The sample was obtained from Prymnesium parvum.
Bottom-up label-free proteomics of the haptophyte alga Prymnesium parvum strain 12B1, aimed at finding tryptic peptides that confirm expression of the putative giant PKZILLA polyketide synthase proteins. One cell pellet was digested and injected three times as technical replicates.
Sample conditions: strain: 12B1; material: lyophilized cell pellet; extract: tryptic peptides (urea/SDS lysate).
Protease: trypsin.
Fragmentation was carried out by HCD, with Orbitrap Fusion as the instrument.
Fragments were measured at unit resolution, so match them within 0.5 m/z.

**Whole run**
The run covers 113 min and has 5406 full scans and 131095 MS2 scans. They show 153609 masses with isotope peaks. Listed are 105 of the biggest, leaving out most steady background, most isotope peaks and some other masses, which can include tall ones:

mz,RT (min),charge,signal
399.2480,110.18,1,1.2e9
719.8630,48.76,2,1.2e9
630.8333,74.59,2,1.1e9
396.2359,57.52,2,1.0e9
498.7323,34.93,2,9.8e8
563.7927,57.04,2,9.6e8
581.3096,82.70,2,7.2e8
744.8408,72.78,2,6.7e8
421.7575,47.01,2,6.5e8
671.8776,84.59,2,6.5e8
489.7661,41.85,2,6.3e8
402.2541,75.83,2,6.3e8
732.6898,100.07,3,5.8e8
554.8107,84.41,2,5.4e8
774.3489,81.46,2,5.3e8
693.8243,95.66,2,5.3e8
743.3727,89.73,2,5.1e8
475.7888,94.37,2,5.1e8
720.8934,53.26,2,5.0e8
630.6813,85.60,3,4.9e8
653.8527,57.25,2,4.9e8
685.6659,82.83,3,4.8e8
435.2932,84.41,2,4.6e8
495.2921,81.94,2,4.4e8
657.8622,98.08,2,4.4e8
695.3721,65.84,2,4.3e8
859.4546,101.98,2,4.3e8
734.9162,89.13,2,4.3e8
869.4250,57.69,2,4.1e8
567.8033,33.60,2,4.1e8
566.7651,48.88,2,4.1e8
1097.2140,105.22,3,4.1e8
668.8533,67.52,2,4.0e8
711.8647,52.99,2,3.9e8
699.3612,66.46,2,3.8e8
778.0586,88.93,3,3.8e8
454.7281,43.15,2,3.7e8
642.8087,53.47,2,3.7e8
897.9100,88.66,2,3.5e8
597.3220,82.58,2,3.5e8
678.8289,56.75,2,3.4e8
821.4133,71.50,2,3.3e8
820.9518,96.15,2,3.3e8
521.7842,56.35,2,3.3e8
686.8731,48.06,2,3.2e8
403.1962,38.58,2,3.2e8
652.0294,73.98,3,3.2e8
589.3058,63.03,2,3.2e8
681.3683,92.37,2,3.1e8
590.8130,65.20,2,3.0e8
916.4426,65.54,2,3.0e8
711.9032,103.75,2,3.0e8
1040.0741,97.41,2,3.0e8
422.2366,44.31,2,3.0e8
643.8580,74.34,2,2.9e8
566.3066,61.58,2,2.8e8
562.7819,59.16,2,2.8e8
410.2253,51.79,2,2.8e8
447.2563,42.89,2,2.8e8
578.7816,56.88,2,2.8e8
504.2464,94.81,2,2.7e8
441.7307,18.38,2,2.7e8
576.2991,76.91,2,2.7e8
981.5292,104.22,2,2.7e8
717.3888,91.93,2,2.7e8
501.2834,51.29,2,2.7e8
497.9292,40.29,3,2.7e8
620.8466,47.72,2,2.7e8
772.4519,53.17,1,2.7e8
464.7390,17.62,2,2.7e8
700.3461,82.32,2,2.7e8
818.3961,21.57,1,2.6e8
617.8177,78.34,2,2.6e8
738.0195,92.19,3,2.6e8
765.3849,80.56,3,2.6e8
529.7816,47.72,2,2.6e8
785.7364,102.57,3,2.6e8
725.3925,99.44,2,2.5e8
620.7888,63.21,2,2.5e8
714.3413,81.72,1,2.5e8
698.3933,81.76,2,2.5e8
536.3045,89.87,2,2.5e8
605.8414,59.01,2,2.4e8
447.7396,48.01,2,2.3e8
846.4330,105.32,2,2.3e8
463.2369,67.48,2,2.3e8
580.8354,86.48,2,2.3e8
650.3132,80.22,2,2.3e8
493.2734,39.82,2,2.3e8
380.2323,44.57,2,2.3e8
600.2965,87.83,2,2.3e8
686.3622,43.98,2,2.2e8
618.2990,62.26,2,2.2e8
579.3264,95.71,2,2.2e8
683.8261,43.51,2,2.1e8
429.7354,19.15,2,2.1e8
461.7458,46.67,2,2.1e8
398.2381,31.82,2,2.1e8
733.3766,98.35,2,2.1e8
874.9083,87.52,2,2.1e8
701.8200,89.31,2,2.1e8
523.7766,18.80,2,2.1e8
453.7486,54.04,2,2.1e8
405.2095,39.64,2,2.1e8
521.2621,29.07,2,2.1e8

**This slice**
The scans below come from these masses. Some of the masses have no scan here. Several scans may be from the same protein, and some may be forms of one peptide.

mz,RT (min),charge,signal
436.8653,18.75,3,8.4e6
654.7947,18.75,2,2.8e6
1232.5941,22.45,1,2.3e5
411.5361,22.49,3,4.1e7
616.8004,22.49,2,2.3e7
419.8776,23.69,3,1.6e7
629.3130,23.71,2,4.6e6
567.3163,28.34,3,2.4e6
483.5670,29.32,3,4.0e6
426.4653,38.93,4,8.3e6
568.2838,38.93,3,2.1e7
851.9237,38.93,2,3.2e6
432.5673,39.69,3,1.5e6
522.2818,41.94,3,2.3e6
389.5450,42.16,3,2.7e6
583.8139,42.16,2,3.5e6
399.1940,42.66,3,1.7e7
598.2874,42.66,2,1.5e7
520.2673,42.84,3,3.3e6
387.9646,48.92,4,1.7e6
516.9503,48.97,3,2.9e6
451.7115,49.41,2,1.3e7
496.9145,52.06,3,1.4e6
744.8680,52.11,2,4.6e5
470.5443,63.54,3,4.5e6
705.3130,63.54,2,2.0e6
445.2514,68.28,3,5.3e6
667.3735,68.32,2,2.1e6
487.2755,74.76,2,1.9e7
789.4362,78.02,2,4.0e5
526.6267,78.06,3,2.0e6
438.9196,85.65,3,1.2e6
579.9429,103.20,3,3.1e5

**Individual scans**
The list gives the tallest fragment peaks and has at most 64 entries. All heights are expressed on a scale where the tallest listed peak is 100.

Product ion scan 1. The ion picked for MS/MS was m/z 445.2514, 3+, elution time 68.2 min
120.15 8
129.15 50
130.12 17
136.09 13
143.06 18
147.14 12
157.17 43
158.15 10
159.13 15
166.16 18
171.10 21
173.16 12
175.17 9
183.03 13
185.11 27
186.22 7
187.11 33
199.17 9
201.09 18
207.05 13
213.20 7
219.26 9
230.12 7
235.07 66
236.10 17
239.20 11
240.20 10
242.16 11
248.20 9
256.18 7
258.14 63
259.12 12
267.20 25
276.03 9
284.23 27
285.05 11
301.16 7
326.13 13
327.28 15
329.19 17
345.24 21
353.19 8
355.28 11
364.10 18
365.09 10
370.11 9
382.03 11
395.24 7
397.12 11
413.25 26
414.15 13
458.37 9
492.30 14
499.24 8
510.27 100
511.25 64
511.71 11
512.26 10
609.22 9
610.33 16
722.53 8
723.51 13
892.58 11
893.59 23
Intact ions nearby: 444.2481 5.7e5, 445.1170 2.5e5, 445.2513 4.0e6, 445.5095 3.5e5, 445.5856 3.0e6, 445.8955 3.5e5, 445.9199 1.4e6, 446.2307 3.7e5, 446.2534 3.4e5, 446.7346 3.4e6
Match: AGEAIGLLVPHEK
Est. probability: 99%
Alternative assignments: none
Fragment annotation: 129.15 = b2 or y1-18; 147.14 = y1; 230.12 = a3; 258.14 = b3; 301.16 = a4; 329.19 = b4; 395.24 = y3-18; 413.25 = y3; 492.30 = y4-18; 499.24 = b6; 510.27 = y4; 609.22 = y5; 722.53 = y6; 892.58 = y8

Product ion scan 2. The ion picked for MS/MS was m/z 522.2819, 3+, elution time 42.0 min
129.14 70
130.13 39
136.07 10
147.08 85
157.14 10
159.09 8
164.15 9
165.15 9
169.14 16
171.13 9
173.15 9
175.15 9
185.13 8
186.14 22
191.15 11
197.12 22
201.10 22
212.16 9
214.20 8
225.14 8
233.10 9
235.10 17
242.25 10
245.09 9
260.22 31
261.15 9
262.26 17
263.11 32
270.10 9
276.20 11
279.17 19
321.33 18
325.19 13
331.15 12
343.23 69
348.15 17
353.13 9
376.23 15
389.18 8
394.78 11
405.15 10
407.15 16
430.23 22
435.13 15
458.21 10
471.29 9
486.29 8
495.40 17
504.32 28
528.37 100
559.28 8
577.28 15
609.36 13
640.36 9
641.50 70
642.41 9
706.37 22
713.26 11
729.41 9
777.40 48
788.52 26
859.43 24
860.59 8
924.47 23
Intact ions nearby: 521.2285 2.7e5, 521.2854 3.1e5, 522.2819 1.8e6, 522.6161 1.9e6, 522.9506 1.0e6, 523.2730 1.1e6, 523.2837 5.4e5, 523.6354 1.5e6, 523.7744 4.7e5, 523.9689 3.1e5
Match: M[Oxidation]KETAEAFLGKPVK
Est. probability: 99%
Alternative assignments: none
Fragment annotation: 129.14 = y1-18; 147.08 = y1; 276.20 = b2; 321.33 = y6^2+; 343.23 = y3; 389.18 = b7^2+; 394.78 = y7^2+; 405.15 = b3; 430.23 = y8^2+; 471.29 = y4; 528.37 = y5; 559.28 = b5-18; 577.28 = b5; 641.50 = y6; 642.41 = y6 13C; 706.37 = b6; 777.40 = b7; 788.52 = y7; 924.47 = b8

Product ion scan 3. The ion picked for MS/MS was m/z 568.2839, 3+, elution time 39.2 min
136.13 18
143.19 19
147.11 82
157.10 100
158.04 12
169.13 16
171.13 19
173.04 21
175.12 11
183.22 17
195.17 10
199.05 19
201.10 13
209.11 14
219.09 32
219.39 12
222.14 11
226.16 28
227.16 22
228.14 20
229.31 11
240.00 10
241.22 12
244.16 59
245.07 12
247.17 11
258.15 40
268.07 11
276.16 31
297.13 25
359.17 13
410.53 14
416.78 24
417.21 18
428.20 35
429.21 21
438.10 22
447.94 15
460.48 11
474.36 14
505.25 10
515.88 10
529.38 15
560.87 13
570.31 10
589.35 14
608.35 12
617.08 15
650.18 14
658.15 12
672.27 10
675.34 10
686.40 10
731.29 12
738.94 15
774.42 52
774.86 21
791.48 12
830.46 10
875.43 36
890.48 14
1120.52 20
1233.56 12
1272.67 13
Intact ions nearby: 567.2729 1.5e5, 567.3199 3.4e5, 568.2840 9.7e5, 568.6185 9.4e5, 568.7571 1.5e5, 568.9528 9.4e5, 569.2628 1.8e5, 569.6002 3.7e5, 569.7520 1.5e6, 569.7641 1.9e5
Match: GVADKIGDDDKEAIEK
Est. probability: 99%
Alternative assignments: none
Fragment annotation: 147.11 = y1; 157.10 = b2; 195.17 = y3^2+; 258.15 = y2-18; 276.16 = y2; 359.17 = y6^2+; 416.78 = y7^2+; 460.48 = y4; 474.36 = y8^2+; 589.35 = y5; 617.08 = y11^2+; 658.15 = b13^2+

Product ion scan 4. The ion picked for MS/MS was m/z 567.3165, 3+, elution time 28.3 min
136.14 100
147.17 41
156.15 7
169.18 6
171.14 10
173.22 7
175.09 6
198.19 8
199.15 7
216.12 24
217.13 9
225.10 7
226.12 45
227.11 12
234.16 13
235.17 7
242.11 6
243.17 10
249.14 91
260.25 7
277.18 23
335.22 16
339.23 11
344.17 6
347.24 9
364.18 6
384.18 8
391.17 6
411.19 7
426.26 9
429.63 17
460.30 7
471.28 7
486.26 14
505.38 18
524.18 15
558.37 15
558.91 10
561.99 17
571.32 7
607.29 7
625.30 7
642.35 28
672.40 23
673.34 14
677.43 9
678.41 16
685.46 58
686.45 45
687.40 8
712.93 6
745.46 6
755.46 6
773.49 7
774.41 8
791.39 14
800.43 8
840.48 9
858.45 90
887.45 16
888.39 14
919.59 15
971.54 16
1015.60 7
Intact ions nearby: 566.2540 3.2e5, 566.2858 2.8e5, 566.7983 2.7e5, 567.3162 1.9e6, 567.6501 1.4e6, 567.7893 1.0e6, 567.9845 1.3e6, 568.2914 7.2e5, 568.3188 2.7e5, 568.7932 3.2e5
Match: RLNSSNTNKPQLSIK
Est. probability: 99%
Alternative assignments: none
Fragment annotation: 147.17 = y1; 243.17 = y2-17; 260.25 = y2; 339.23 = b9^3+; 347.24 = y3; 384.18 = b3; 460.30 = y4; 471.28 = b4; 558.37 = b5; 672.40 = b6; 677.43 = b12^2+; 685.46 = y6; 755.46 = b7-18; 773.49 = b7; 887.45 = b8; 1015.60 = b9

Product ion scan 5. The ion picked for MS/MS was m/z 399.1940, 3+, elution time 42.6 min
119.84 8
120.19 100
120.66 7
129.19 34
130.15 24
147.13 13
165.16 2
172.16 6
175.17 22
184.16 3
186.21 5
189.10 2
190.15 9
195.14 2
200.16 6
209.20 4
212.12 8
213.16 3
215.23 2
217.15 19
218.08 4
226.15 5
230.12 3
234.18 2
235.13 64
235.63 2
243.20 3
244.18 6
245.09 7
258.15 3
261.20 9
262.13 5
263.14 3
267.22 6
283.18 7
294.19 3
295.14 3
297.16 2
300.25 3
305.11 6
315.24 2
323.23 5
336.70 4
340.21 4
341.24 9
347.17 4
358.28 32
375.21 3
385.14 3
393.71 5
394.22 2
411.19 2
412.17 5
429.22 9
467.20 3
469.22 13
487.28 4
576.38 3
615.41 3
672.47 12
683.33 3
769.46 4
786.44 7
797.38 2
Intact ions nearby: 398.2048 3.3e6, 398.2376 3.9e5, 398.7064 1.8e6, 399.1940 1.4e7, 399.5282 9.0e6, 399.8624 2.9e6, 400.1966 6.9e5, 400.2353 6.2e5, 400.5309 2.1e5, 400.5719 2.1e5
Match: DFFNGKEPNK
Est. probability: 99%
Alternative assignments: none
Fragment annotation: 120.19 = F immonium; 129.19 = y1-18; 147.13 = y1; 235.13 = a2; 243.20 = y2-18; 245.09 = b2-18; 261.20 = y2; 336.70 = y6^2+; 340.21 = y3-18; 341.24 = y3-17; 358.28 = y3; 393.71 = y7^2+; 469.22 = y4-18; 487.28 = y4; 615.41 = y5; 672.47 = y6; 786.44 = y7

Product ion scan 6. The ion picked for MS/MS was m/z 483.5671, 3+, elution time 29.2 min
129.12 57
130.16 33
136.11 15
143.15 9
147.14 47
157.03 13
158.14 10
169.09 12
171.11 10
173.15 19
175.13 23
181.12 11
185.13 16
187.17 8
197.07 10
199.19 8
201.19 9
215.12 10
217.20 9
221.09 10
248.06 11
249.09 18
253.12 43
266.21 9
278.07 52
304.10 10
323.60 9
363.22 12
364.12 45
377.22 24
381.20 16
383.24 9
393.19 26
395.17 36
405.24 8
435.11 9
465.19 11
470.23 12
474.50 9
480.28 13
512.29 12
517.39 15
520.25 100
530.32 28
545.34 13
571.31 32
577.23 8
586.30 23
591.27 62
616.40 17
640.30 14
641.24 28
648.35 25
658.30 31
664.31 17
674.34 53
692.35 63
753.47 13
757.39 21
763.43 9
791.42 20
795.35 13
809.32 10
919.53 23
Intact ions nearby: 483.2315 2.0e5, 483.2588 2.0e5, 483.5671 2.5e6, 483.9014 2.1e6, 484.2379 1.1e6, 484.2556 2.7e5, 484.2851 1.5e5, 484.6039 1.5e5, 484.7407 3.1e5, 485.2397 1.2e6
Match: RFTDATVQHDMK
Est. probability: 99%
Alternative assignments: none
Fragment annotation: 129.12 = a1 or y1-18; 147.14 = y1; 197.07 = y3^2+; 253.12 = y6^3+; 278.07 = y2; 304.10 = b2; 377.22 = a3; 393.19 = y3; 405.24 = b3; 465.19 = y8^2+; 520.25 = b4; 530.32 = y4; 586.30 = b10^2+; 591.27 = b5; 640.30 = y5-18; 641.24 = y5-17; 658.30 = y5; 674.34 = b6-18; 692.35 = b6; 757.39 = y6; 791.42 = b7; 919.53 = b8

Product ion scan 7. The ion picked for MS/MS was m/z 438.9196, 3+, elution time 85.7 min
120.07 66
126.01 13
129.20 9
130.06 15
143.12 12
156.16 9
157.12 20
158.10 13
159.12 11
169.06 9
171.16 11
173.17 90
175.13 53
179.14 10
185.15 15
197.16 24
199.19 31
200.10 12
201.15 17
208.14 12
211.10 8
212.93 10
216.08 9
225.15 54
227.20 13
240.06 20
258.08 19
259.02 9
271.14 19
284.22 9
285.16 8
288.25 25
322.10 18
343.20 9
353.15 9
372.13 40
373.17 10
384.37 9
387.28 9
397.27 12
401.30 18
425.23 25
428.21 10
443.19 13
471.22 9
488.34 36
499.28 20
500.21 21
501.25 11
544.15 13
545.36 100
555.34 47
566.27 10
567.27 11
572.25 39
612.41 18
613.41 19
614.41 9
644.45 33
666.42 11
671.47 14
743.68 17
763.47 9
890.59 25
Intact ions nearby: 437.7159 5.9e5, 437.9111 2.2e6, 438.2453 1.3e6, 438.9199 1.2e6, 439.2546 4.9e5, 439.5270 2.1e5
Match: SLSHFVVGSLLR
Est. probability: 99%
Alternative assignments: none
Fragment annotation: 120.07 = F immonium; 157.12 = y1-18; 173.17 = a2; 175.13 = y1; 201.15 = b2; 288.25 = y2; 372.13 = y7^2+; 397.27 = a4; 401.30 = y3; 425.23 = b4; 488.34 = y4; 545.36 = y5; 572.25 = b5; 644.45 = y6; 671.47 = b6; 890.59 = y8

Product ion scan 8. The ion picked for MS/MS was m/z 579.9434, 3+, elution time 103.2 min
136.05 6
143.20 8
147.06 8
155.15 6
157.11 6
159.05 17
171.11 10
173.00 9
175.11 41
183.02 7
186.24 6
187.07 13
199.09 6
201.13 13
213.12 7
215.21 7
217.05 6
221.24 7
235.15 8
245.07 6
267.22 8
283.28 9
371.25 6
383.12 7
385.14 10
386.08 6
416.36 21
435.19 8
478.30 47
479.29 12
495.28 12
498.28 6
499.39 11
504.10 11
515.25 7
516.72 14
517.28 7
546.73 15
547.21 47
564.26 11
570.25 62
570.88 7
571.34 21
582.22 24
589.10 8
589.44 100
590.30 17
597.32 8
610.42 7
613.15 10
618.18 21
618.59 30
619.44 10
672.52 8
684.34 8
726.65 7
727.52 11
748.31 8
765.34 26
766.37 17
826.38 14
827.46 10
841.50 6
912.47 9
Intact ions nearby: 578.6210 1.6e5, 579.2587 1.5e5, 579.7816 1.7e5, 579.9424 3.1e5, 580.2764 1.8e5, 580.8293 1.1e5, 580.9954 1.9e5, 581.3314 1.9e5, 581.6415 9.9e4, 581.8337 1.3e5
Match: DELHSPFFFSDLQR
Est. probability: 95%
Alternative assignments: none
Fragment annotation: 157.11 = y1-18; 175.11 = y1; 217.05 = a2; 245.07 = b2; 416.36 = y3; 478.30 = b8-18^2+; 495.28 = b4; 564.26 = b5-18; 582.22 = b5; 618.18 = y5; 748.31 = y6-17; 765.34 = y6; 766.37 = y6 13C; 826.38 = b7; 912.47 = y7

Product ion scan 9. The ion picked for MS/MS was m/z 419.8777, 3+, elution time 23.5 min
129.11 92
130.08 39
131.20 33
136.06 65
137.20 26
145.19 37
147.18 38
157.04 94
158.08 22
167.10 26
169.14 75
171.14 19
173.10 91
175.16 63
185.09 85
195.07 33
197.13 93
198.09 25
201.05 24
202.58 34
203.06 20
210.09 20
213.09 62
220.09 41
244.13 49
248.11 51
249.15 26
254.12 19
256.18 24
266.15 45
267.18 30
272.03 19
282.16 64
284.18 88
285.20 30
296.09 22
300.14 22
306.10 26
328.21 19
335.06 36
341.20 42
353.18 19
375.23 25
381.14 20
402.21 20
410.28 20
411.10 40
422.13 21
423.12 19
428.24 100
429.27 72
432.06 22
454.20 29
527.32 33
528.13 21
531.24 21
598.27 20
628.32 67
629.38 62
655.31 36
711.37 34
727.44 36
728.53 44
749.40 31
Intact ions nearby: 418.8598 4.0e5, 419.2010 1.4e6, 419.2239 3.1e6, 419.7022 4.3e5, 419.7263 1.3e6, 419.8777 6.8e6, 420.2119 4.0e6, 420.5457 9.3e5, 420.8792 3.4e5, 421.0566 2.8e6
Match: SC[Carbamidomethyl]SPVVTVSGHK
Est. probability: 99%
Alternative assignments: none
Fragment annotation: 129.11 = y1-18; 147.18 = y1; 171.14 = y3^2+; 220.09 = a2; 248.11 = b2; 284.18 = y2; 335.06 = b3; 341.20 = y3; 428.24 = y4; 432.06 = b4; 527.32 = y5; 531.24 = b5; 628.32 = y6; 727.44 = y7

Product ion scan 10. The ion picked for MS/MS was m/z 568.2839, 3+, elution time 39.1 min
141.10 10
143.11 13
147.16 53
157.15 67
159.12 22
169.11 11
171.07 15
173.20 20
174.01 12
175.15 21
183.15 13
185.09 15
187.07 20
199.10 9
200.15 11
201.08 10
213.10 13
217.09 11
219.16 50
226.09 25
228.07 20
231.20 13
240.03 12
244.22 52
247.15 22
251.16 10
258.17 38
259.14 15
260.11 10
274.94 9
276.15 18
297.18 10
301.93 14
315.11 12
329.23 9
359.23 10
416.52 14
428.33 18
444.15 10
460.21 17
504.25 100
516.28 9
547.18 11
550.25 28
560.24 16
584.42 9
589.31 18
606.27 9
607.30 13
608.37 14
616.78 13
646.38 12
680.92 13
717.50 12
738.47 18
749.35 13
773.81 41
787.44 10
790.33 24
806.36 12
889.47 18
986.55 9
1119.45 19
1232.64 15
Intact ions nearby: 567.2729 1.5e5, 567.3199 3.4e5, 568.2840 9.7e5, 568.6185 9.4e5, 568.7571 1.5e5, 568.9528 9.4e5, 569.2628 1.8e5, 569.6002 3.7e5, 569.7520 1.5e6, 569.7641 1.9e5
The same precursor as scan 3 and at about the same time. Shared peaks include scan 3's b2, y1, y2, y4, y5, y6^2+ and y11^2+.
Match: GVADKIGDDDKEAIEK
Est. probability: 99%
Alternative assignments: none
Fragment annotation: 147.16 = y1; 157.15 = b2; 200.15 = a3; 228.07 = b3; 258.17 = y2-18; 276.15 = y2; 359.23 = y6^2+; 460.21 = y4; 560.24 = y10^2+; 584.42 = b6; 589.31 = y5; 616.78 = y11^2+; 680.92 = y12^2+; 717.50 = y6; 738.47 = y13^2+; 773.81 = y14^2+; 986.55 = b10; 1119.45 = y10; 1232.64 = y11

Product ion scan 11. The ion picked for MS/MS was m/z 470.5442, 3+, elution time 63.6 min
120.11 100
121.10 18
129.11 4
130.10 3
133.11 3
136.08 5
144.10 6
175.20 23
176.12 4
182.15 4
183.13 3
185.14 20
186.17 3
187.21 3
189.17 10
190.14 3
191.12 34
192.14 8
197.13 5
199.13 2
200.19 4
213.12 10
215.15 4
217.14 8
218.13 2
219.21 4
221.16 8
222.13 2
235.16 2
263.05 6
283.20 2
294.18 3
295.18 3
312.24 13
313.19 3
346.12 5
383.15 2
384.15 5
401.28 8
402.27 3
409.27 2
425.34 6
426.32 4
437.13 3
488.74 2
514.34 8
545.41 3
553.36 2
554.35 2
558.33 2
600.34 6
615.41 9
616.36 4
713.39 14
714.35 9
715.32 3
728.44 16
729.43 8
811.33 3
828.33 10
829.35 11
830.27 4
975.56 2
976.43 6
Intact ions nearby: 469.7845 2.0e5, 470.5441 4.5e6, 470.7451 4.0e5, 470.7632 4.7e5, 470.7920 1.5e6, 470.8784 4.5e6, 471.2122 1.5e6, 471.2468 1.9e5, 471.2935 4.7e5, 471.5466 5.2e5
Match: AFDTFDC[Carbamidomethyl]QLHR
Est. probability: 99%
Alternative assignments: none
Fragment annotation: 120.11 = F immonium; 175.20 = y1; 191.12 = a2; 213.12 = y3^2+; 219.21 = b2; 294.18 = y2-18; 295.18 = y2-17; 312.24 = y2; 425.34 = y3; 553.36 = y4; 713.39 = y5; 828.33 = y6; 829.35 = a7; 975.56 = y7

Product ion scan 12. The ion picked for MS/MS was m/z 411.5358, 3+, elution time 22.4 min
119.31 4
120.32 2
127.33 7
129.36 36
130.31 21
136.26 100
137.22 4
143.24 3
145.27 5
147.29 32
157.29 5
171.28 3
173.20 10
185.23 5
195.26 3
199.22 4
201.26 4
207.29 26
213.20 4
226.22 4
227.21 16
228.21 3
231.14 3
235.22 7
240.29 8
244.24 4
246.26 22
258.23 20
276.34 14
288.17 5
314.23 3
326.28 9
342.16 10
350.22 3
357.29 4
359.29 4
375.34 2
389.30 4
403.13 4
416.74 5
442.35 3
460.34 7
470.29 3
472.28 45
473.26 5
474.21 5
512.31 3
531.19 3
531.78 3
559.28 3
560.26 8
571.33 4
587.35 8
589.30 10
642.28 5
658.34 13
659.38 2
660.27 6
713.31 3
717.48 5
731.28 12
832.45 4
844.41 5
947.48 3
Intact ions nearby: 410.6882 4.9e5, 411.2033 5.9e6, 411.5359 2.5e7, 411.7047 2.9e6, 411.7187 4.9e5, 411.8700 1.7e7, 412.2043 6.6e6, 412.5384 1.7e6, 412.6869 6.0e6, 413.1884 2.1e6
Compared with scan 3, the neutral mass is about 470.24 Da lighter. The peaks in common include that scan's y1, y2, y4, y5 and y6^2+.
Match: IGDDDKEAIEK
Est. probability: 99%
Alternative assignments: none
Fragment annotation: 129.36 = y1-18; 143.24 = a2; 147.29 = y1; 171.28 = b2; 240.29 = y6^3+; 258.23 = a3 or y2-18; 276.34 = y2; 359.29 = y6^2+; 389.30 = y3; 442.35 = y4-18; 460.34 = y4; 560.26 = y10^2+; 589.30 = y5; 717.48 = y6; 832.45 = y7; 844.41 = b8; 947.48 = y8

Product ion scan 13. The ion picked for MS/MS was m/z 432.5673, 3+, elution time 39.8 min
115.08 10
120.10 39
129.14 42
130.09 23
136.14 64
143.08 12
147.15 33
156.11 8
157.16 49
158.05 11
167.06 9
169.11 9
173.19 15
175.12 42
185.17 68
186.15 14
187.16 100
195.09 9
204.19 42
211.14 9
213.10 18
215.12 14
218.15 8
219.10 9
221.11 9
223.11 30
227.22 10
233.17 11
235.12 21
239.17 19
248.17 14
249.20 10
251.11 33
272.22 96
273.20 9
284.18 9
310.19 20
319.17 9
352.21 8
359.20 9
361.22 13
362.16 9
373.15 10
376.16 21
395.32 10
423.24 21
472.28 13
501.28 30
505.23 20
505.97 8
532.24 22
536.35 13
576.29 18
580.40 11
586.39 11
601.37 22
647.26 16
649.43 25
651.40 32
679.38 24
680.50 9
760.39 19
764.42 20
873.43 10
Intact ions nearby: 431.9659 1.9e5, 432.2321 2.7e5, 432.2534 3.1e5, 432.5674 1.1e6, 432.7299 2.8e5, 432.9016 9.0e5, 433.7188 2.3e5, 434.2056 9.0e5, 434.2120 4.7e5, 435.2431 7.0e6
Match: LATHILAAEGDGK
Est. probability: 99%
Alternative assignments: none
Fragment annotation: 129.14 = y1-18; 147.15 = y1; 157.16 = a2; 185.17 = b2; 187.16 = y2-17; 204.19 = y2; 319.17 = y3; 359.20 = y4-17; 361.22 = b7^2+; 376.16 = y4; 423.24 = b4; 505.23 = y5; 505.97 = y10^2+; 536.35 = b5; 576.29 = y6; 647.26 = y7; 649.43 = b6; 760.39 = y8; 873.43 = y9

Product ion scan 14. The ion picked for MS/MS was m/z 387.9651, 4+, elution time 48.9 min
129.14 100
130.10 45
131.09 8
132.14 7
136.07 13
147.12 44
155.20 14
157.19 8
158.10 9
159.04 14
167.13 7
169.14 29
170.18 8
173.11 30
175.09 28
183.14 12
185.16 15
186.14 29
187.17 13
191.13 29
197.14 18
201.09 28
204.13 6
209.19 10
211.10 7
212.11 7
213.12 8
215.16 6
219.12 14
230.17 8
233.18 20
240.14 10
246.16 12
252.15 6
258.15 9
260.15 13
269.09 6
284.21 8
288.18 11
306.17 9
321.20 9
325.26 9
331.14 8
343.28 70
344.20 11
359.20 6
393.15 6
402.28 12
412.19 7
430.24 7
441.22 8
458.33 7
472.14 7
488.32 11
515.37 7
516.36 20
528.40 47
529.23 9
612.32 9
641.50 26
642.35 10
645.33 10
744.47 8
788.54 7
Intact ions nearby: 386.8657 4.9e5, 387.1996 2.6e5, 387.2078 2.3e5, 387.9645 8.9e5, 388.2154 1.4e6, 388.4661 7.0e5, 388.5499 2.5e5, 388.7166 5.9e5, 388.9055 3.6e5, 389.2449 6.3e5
Relative to scan 2, this peptide measures about 15.99 Da lighter. Shared peaks include that scan's y1, y3, y5, y6, y6^2+, y7 and y8^2+. Moved by the same mass: that scan's b2 to 260.15.
Match: MKETAEAFLGKPVK
Est. probability: 99%
Alternative assignments: none
Fragment annotation: 129.14 = y1-18; 147.12 = y1; 246.16 = y2; 260.15 = b2; 321.20 = y6^2+; 325.26 = y3-18; 343.28 = y3; 430.24 = y8^2+; 528.40 = y5; 529.23 = y5 13C; 641.50 = y6; 642.35 = y6 13C; 645.33 = y12^2+; 788.54 = y7

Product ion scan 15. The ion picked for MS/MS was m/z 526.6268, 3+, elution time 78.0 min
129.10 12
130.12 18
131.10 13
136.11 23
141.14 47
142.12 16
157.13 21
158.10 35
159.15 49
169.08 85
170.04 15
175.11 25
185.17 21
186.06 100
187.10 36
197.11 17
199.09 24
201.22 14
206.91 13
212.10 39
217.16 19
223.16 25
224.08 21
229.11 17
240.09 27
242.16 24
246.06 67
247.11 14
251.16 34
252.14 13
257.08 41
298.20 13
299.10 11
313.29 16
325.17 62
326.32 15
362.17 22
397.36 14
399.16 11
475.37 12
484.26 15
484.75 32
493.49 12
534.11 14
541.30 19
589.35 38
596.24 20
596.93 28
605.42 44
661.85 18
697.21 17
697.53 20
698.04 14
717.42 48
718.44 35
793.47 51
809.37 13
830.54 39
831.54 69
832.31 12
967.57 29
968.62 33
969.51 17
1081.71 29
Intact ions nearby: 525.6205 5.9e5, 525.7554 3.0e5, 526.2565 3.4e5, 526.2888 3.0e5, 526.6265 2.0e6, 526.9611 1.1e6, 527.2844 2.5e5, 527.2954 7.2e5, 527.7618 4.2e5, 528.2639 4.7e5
Match: ANALQLHLQTLEAR
Est. probability: 99%
Alternative assignments: none
Fragment annotation: 157.13 = y1-18; 158.10 = a2; 169.08 = b2-17; 175.11 = y1; 186.06 = b2; 229.11 = a3 or y2-17; 240.09 = b3-17; 246.06 = y2; 257.08 = b3; 484.75 = y8^2+; 541.30 = y9^2+; 589.35 = y5; 661.85 = y11^2+; 697.21 = y12^2+; 717.42 = y6; 830.54 = y7; 967.57 = y8

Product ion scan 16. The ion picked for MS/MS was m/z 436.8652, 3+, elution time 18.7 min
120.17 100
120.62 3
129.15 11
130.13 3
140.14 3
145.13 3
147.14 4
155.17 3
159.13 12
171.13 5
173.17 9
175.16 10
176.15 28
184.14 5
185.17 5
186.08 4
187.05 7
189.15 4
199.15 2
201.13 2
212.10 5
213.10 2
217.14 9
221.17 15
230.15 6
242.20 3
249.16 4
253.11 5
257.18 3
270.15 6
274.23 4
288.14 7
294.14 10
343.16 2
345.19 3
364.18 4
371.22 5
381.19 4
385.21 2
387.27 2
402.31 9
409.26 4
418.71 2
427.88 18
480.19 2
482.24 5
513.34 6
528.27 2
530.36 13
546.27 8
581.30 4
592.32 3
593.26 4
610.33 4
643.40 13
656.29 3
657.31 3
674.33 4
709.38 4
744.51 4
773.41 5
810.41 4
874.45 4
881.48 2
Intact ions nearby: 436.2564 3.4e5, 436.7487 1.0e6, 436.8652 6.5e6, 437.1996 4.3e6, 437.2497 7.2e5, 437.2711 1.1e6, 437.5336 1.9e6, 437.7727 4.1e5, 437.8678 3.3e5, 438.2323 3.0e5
Match: FTDATVQHDM[Oxidation]K
Est. probability: 99%
Alternative assignments: none
Fragment annotation: 120.17 = F immonium; 129.15 = y1-18; 147.14 = y1; 221.17 = a2; 249.16 = b2; 294.14 = y2; 364.18 = b3; 387.27 = y6^2+; 409.26 = y3; 528.27 = y4-18; 546.27 = y4; 581.30 = y10^2+; 674.33 = y5; 773.41 = y6; 874.45 = y7

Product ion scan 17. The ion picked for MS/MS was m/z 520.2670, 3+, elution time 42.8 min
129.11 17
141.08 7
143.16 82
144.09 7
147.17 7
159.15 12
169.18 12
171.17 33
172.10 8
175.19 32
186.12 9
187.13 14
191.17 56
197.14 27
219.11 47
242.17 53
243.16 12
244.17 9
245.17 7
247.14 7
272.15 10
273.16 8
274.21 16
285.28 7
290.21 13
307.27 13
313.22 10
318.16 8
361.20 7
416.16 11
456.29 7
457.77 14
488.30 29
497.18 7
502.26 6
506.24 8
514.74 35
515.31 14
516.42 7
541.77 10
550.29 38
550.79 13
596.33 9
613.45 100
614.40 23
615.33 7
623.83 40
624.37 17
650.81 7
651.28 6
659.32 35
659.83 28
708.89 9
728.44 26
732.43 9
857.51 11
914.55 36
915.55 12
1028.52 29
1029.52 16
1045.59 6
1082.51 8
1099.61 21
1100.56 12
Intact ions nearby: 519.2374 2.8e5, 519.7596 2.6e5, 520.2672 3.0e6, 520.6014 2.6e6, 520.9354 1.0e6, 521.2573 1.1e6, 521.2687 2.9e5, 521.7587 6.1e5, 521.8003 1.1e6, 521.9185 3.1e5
Match: AAVAFANGEDPNKVR
Est. probability: 99%
Alternative assignments: none
Fragment annotation: 143.16 = b2; 175.19 = y1; 242.17 = b3; 274.21 = y2; 285.28 = a4; 307.27 = y5^2+; 313.22 = b4; 457.77 = y8^2+; 550.29 = y10^2+; 613.45 = y5; 614.40 = y5 13C; 623.83 = y11^2+; 659.32 = y12^2+; 708.89 = y13^2+; 728.44 = y6; 857.51 = y7; 914.55 = y8; 915.55 = y8 13C; 1028.52 = y9; 1029.52 = y9 13C; 1099.61 = y10; 1100.56 = y10 13C

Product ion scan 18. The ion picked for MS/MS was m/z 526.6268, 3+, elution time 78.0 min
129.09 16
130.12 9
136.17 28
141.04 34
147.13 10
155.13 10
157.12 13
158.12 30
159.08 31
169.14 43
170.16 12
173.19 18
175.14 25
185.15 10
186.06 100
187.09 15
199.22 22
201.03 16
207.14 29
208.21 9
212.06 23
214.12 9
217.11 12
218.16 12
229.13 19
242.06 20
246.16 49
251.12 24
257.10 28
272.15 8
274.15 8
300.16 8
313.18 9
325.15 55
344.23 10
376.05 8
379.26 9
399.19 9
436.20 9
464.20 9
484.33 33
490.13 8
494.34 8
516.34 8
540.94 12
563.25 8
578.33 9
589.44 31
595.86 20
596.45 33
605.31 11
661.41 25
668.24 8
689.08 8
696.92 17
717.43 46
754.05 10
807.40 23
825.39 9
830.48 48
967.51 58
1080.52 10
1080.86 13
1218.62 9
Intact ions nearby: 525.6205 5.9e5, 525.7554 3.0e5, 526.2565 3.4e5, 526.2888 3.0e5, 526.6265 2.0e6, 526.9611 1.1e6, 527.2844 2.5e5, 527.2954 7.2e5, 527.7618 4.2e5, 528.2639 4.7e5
Same precursor as scan 15 and at about the same time. Recurring here: that scan's y5, y6, y7, y8, y8^2+, y9^2+, y11^2+ and y12^2+.
Match: ANALQLHLQTLEAR
Est. probability: 99%
Alternative assignments: none
Fragment annotation: 157.12 = y1-18; 158.12 = a2 or y1-17; 175.14 = y1; 186.06 = b2; 229.13 = a3 or y2-17; 246.16 = y2; 257.10 = b3; 484.33 = y8^2+; 540.94 = y9^2+; 589.44 = y5; 595.86 = y10-18^2+; 605.31 = y10^2+; 661.41 = y11^2+; 696.92 = y12^2+; 717.43 = y6; 754.05 = y13^2+; 830.48 = y7; 967.51 = y8; 1080.52 = y9

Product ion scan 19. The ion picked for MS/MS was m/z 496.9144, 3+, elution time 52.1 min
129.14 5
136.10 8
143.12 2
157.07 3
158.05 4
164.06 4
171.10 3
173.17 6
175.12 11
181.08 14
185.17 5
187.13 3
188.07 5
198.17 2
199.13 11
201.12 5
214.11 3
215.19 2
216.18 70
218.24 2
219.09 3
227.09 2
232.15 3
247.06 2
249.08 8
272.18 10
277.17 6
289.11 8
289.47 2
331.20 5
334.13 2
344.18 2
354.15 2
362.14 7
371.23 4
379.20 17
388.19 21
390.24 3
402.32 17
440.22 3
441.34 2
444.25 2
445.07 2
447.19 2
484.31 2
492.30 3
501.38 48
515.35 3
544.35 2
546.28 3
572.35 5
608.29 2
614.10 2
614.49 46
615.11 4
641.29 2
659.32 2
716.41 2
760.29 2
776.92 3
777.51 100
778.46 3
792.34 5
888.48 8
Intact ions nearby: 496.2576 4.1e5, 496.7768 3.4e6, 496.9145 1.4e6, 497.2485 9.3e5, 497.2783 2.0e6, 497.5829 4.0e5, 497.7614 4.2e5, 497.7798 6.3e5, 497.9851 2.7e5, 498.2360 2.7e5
Match: FC[Carbamidomethyl]HTINGSGLAVGR
Est. probability: 90%
Alternative assignments: none
Fragment annotation: 175.12 = y1; 232.15 = y2; 331.20 = y3; 402.32 = y4; 515.35 = y5; 544.35 = b10^2+; 546.28 = b4; 572.35 = y6; 716.41 = y8

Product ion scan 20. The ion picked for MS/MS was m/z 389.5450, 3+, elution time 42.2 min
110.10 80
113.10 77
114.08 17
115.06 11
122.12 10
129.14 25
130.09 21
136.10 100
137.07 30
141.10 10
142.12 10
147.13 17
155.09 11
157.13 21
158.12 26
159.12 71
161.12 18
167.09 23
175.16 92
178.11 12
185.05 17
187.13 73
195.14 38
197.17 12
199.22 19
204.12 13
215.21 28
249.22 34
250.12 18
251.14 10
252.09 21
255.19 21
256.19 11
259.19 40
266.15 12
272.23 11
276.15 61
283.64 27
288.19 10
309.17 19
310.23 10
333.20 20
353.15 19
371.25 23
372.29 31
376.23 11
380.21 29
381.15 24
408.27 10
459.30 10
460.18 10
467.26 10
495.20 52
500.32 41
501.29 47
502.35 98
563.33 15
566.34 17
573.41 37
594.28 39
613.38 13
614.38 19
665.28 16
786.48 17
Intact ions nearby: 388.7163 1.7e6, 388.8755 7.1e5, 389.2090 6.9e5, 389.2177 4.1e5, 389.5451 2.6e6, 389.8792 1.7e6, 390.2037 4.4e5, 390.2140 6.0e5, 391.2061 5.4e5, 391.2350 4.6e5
Match: DAGHNVAILTR
Est. probability: 99%
Alternative assignments: none
Fragment annotation: 110.10 = H immonium; 157.13 = y1-18; 158.12 = y1-17; 159.12 = a2; 175.16 = y1; 187.13 = b2; 195.14 = y3^2+; 276.15 = y2; 333.20 = b7^2+; 353.15 = a4; 371.25 = y3-18; 495.20 = b5; 502.35 = y4; 573.41 = y5; 594.28 = b6; 665.28 = b7; 786.48 = y7

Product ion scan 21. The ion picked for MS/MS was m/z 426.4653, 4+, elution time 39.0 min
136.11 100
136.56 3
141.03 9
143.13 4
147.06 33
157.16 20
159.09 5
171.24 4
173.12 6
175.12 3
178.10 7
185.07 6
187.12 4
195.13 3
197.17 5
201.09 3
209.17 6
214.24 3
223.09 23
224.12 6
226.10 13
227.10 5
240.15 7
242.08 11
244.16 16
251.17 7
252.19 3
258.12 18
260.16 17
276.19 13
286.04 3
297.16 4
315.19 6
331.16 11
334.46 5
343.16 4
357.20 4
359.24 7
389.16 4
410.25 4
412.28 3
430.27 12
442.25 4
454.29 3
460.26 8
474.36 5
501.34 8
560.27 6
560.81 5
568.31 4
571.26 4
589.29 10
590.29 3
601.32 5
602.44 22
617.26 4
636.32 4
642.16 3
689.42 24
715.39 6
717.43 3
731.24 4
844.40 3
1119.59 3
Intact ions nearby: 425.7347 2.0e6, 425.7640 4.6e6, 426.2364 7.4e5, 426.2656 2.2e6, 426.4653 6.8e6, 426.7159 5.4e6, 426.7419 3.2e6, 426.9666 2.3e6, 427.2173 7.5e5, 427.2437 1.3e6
Same neutral mass as scan 3, in a different charge state and at about the same time. The peaks in common include scan 3's b2, y1, y2, y3^2+, y4, y5, y6^2+ and y8^2+.
Match: GVADKIGDDDKEAIEK
Est. probability: 99%
Alternative assignments: none
Fragment annotation: 147.06 = y1; 157.16 = b2; 195.13 = y3^2+; 258.12 = y2-18; 276.19 = y2; 315.19 = a4; 343.16 = b4; 359.24 = y6^2+; 389.16 = y3; 442.25 = y4-18; 460.26 = y4; 474.36 = y8^2+; 560.27 = y10^2+; 571.26 = y5-18; 589.29 = y5; 590.29 = y5 13C; 717.43 = y6; 1119.59 = y10

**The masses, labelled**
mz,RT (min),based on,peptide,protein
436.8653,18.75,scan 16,FTDATVQHDM[Oxidation]K,Uncharacterized protein (A0AB34IES0)
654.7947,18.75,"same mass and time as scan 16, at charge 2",FTDATVQHDM[Oxidation]K,Uncharacterized protein (A0AB34IES0)
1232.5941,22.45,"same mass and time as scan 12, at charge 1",IGDDDKEAIEK,Uncharacterized protein (A0AB34IES0)
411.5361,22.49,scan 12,IGDDDKEAIEK,Uncharacterized protein (A0AB34IES0)
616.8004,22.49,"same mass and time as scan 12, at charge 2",IGDDDKEAIEK,Uncharacterized protein (A0AB34IES0)
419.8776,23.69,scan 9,SC[Carbamidomethyl]SPVVTVSGHK,Uncharacterized protein (A0AB34JW85)
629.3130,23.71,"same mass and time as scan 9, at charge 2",SC[Carbamidomethyl]SPVVTVSGHK,Uncharacterized protein (A0AB34JW85)
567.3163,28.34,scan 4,RLNSSNTNKPQLSIK,Large ribosomal subunit protein uL15/eL18 domain-containing protein (A0AB34J2N5)
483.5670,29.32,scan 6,RFTDATVQHDMK,Uncharacterized protein (A0AB34IES0)
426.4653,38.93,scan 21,GVADKIGDDDKEAIEK,Uncharacterized protein (A0AB34IES0)
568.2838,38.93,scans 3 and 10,GVADKIGDDDKEAIEK,Uncharacterized protein (A0AB34IES0)
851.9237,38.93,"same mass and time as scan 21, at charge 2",GVADKIGDDDKEAIEK,Uncharacterized protein (A0AB34IES0)
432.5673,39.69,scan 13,LATHILAAEGDGK,ABC transporter domain-containing protein (A0AB34JPB3)
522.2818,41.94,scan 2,M[Oxidation]KETAEAFLGKPVK,Uncharacterized protein (A0AB34IES0)
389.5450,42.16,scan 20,DAGHNVAILTR,Opine dehydrogenase domain-containing protein (A0AB34K0I1)
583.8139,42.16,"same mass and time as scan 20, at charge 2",DAGHNVAILTR,Opine dehydrogenase domain-containing protein (A0AB34K0I1)
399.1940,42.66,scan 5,DFFNGKEPNK,Uncharacterized protein (A0AB34IES0)
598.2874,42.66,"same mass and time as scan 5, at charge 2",DFFNGKEPNK,Uncharacterized protein (A0AB34IES0)
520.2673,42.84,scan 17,AAVAFANGEDPNKVR,Signal recognition particle SRP54 subunit M-domain domain-containing protein (A0AB34J5D7)
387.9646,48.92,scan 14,MKETAEAFLGKPVK,Uncharacterized protein (A0AB34IES0)
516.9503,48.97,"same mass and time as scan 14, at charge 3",MKETAEAFLGKPVK,Uncharacterized protein (A0AB34IES0)
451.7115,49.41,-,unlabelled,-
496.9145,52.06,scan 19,FC[Carbamidomethyl]HTINGSGLAVGR,Serine--tRNA ligase (A0AB34IL21)
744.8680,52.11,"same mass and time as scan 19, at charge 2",FC[Carbamidomethyl]HTINGSGLAVGR,Serine--tRNA ligase (A0AB34IL21)
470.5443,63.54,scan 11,AFDTFDC[Carbamidomethyl]QLHR,VDE lipocalin domain-containing protein (A0AB34J932)
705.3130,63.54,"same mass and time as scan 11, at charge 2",AFDTFDC[Carbamidomethyl]QLHR,VDE lipocalin domain-containing protein (A0AB34J932)
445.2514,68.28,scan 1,AGEAIGLLVPHEK,O-methyltransferase C-terminal domain-containing protein (A0AB34K5E3)
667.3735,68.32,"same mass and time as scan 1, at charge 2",AGEAIGLLVPHEK,O-methyltransferase C-terminal domain-containing protein (A0AB34K5E3)
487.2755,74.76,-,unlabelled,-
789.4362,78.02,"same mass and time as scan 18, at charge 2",ANALQLHLQTLEAR,HMG box domain-containing protein (A0AB34JH28)
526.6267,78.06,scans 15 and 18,ANALQLHLQTLEAR,HMG box domain-containing protein (A0AB34JH28)
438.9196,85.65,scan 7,SLSHFVVGSLLR,O-methyltransferase C-terminal domain-containing protein (A0AB34K5E3)
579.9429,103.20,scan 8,DELHSPFFFSDLQR,FERM domain-containing protein (A0AB34ICC0)

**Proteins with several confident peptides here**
- Scans 1 and 7: 2 peptides of O-methyltransferase C-terminal domain-containing protein (AB1Y20_009594, A0AB34K5E3). These scans cover residues 123-135 and 212-223 of its 404 residues.
- Scans 2, 3, 5, 6, 10, 12, 14, 16 and 21: 6 peptides of Uncharacterized protein (AB1Y20_014575, A0AB34IES0). These scans cover residues 97-108, 147-160, 371-380 and 578-593 of its 656 residues.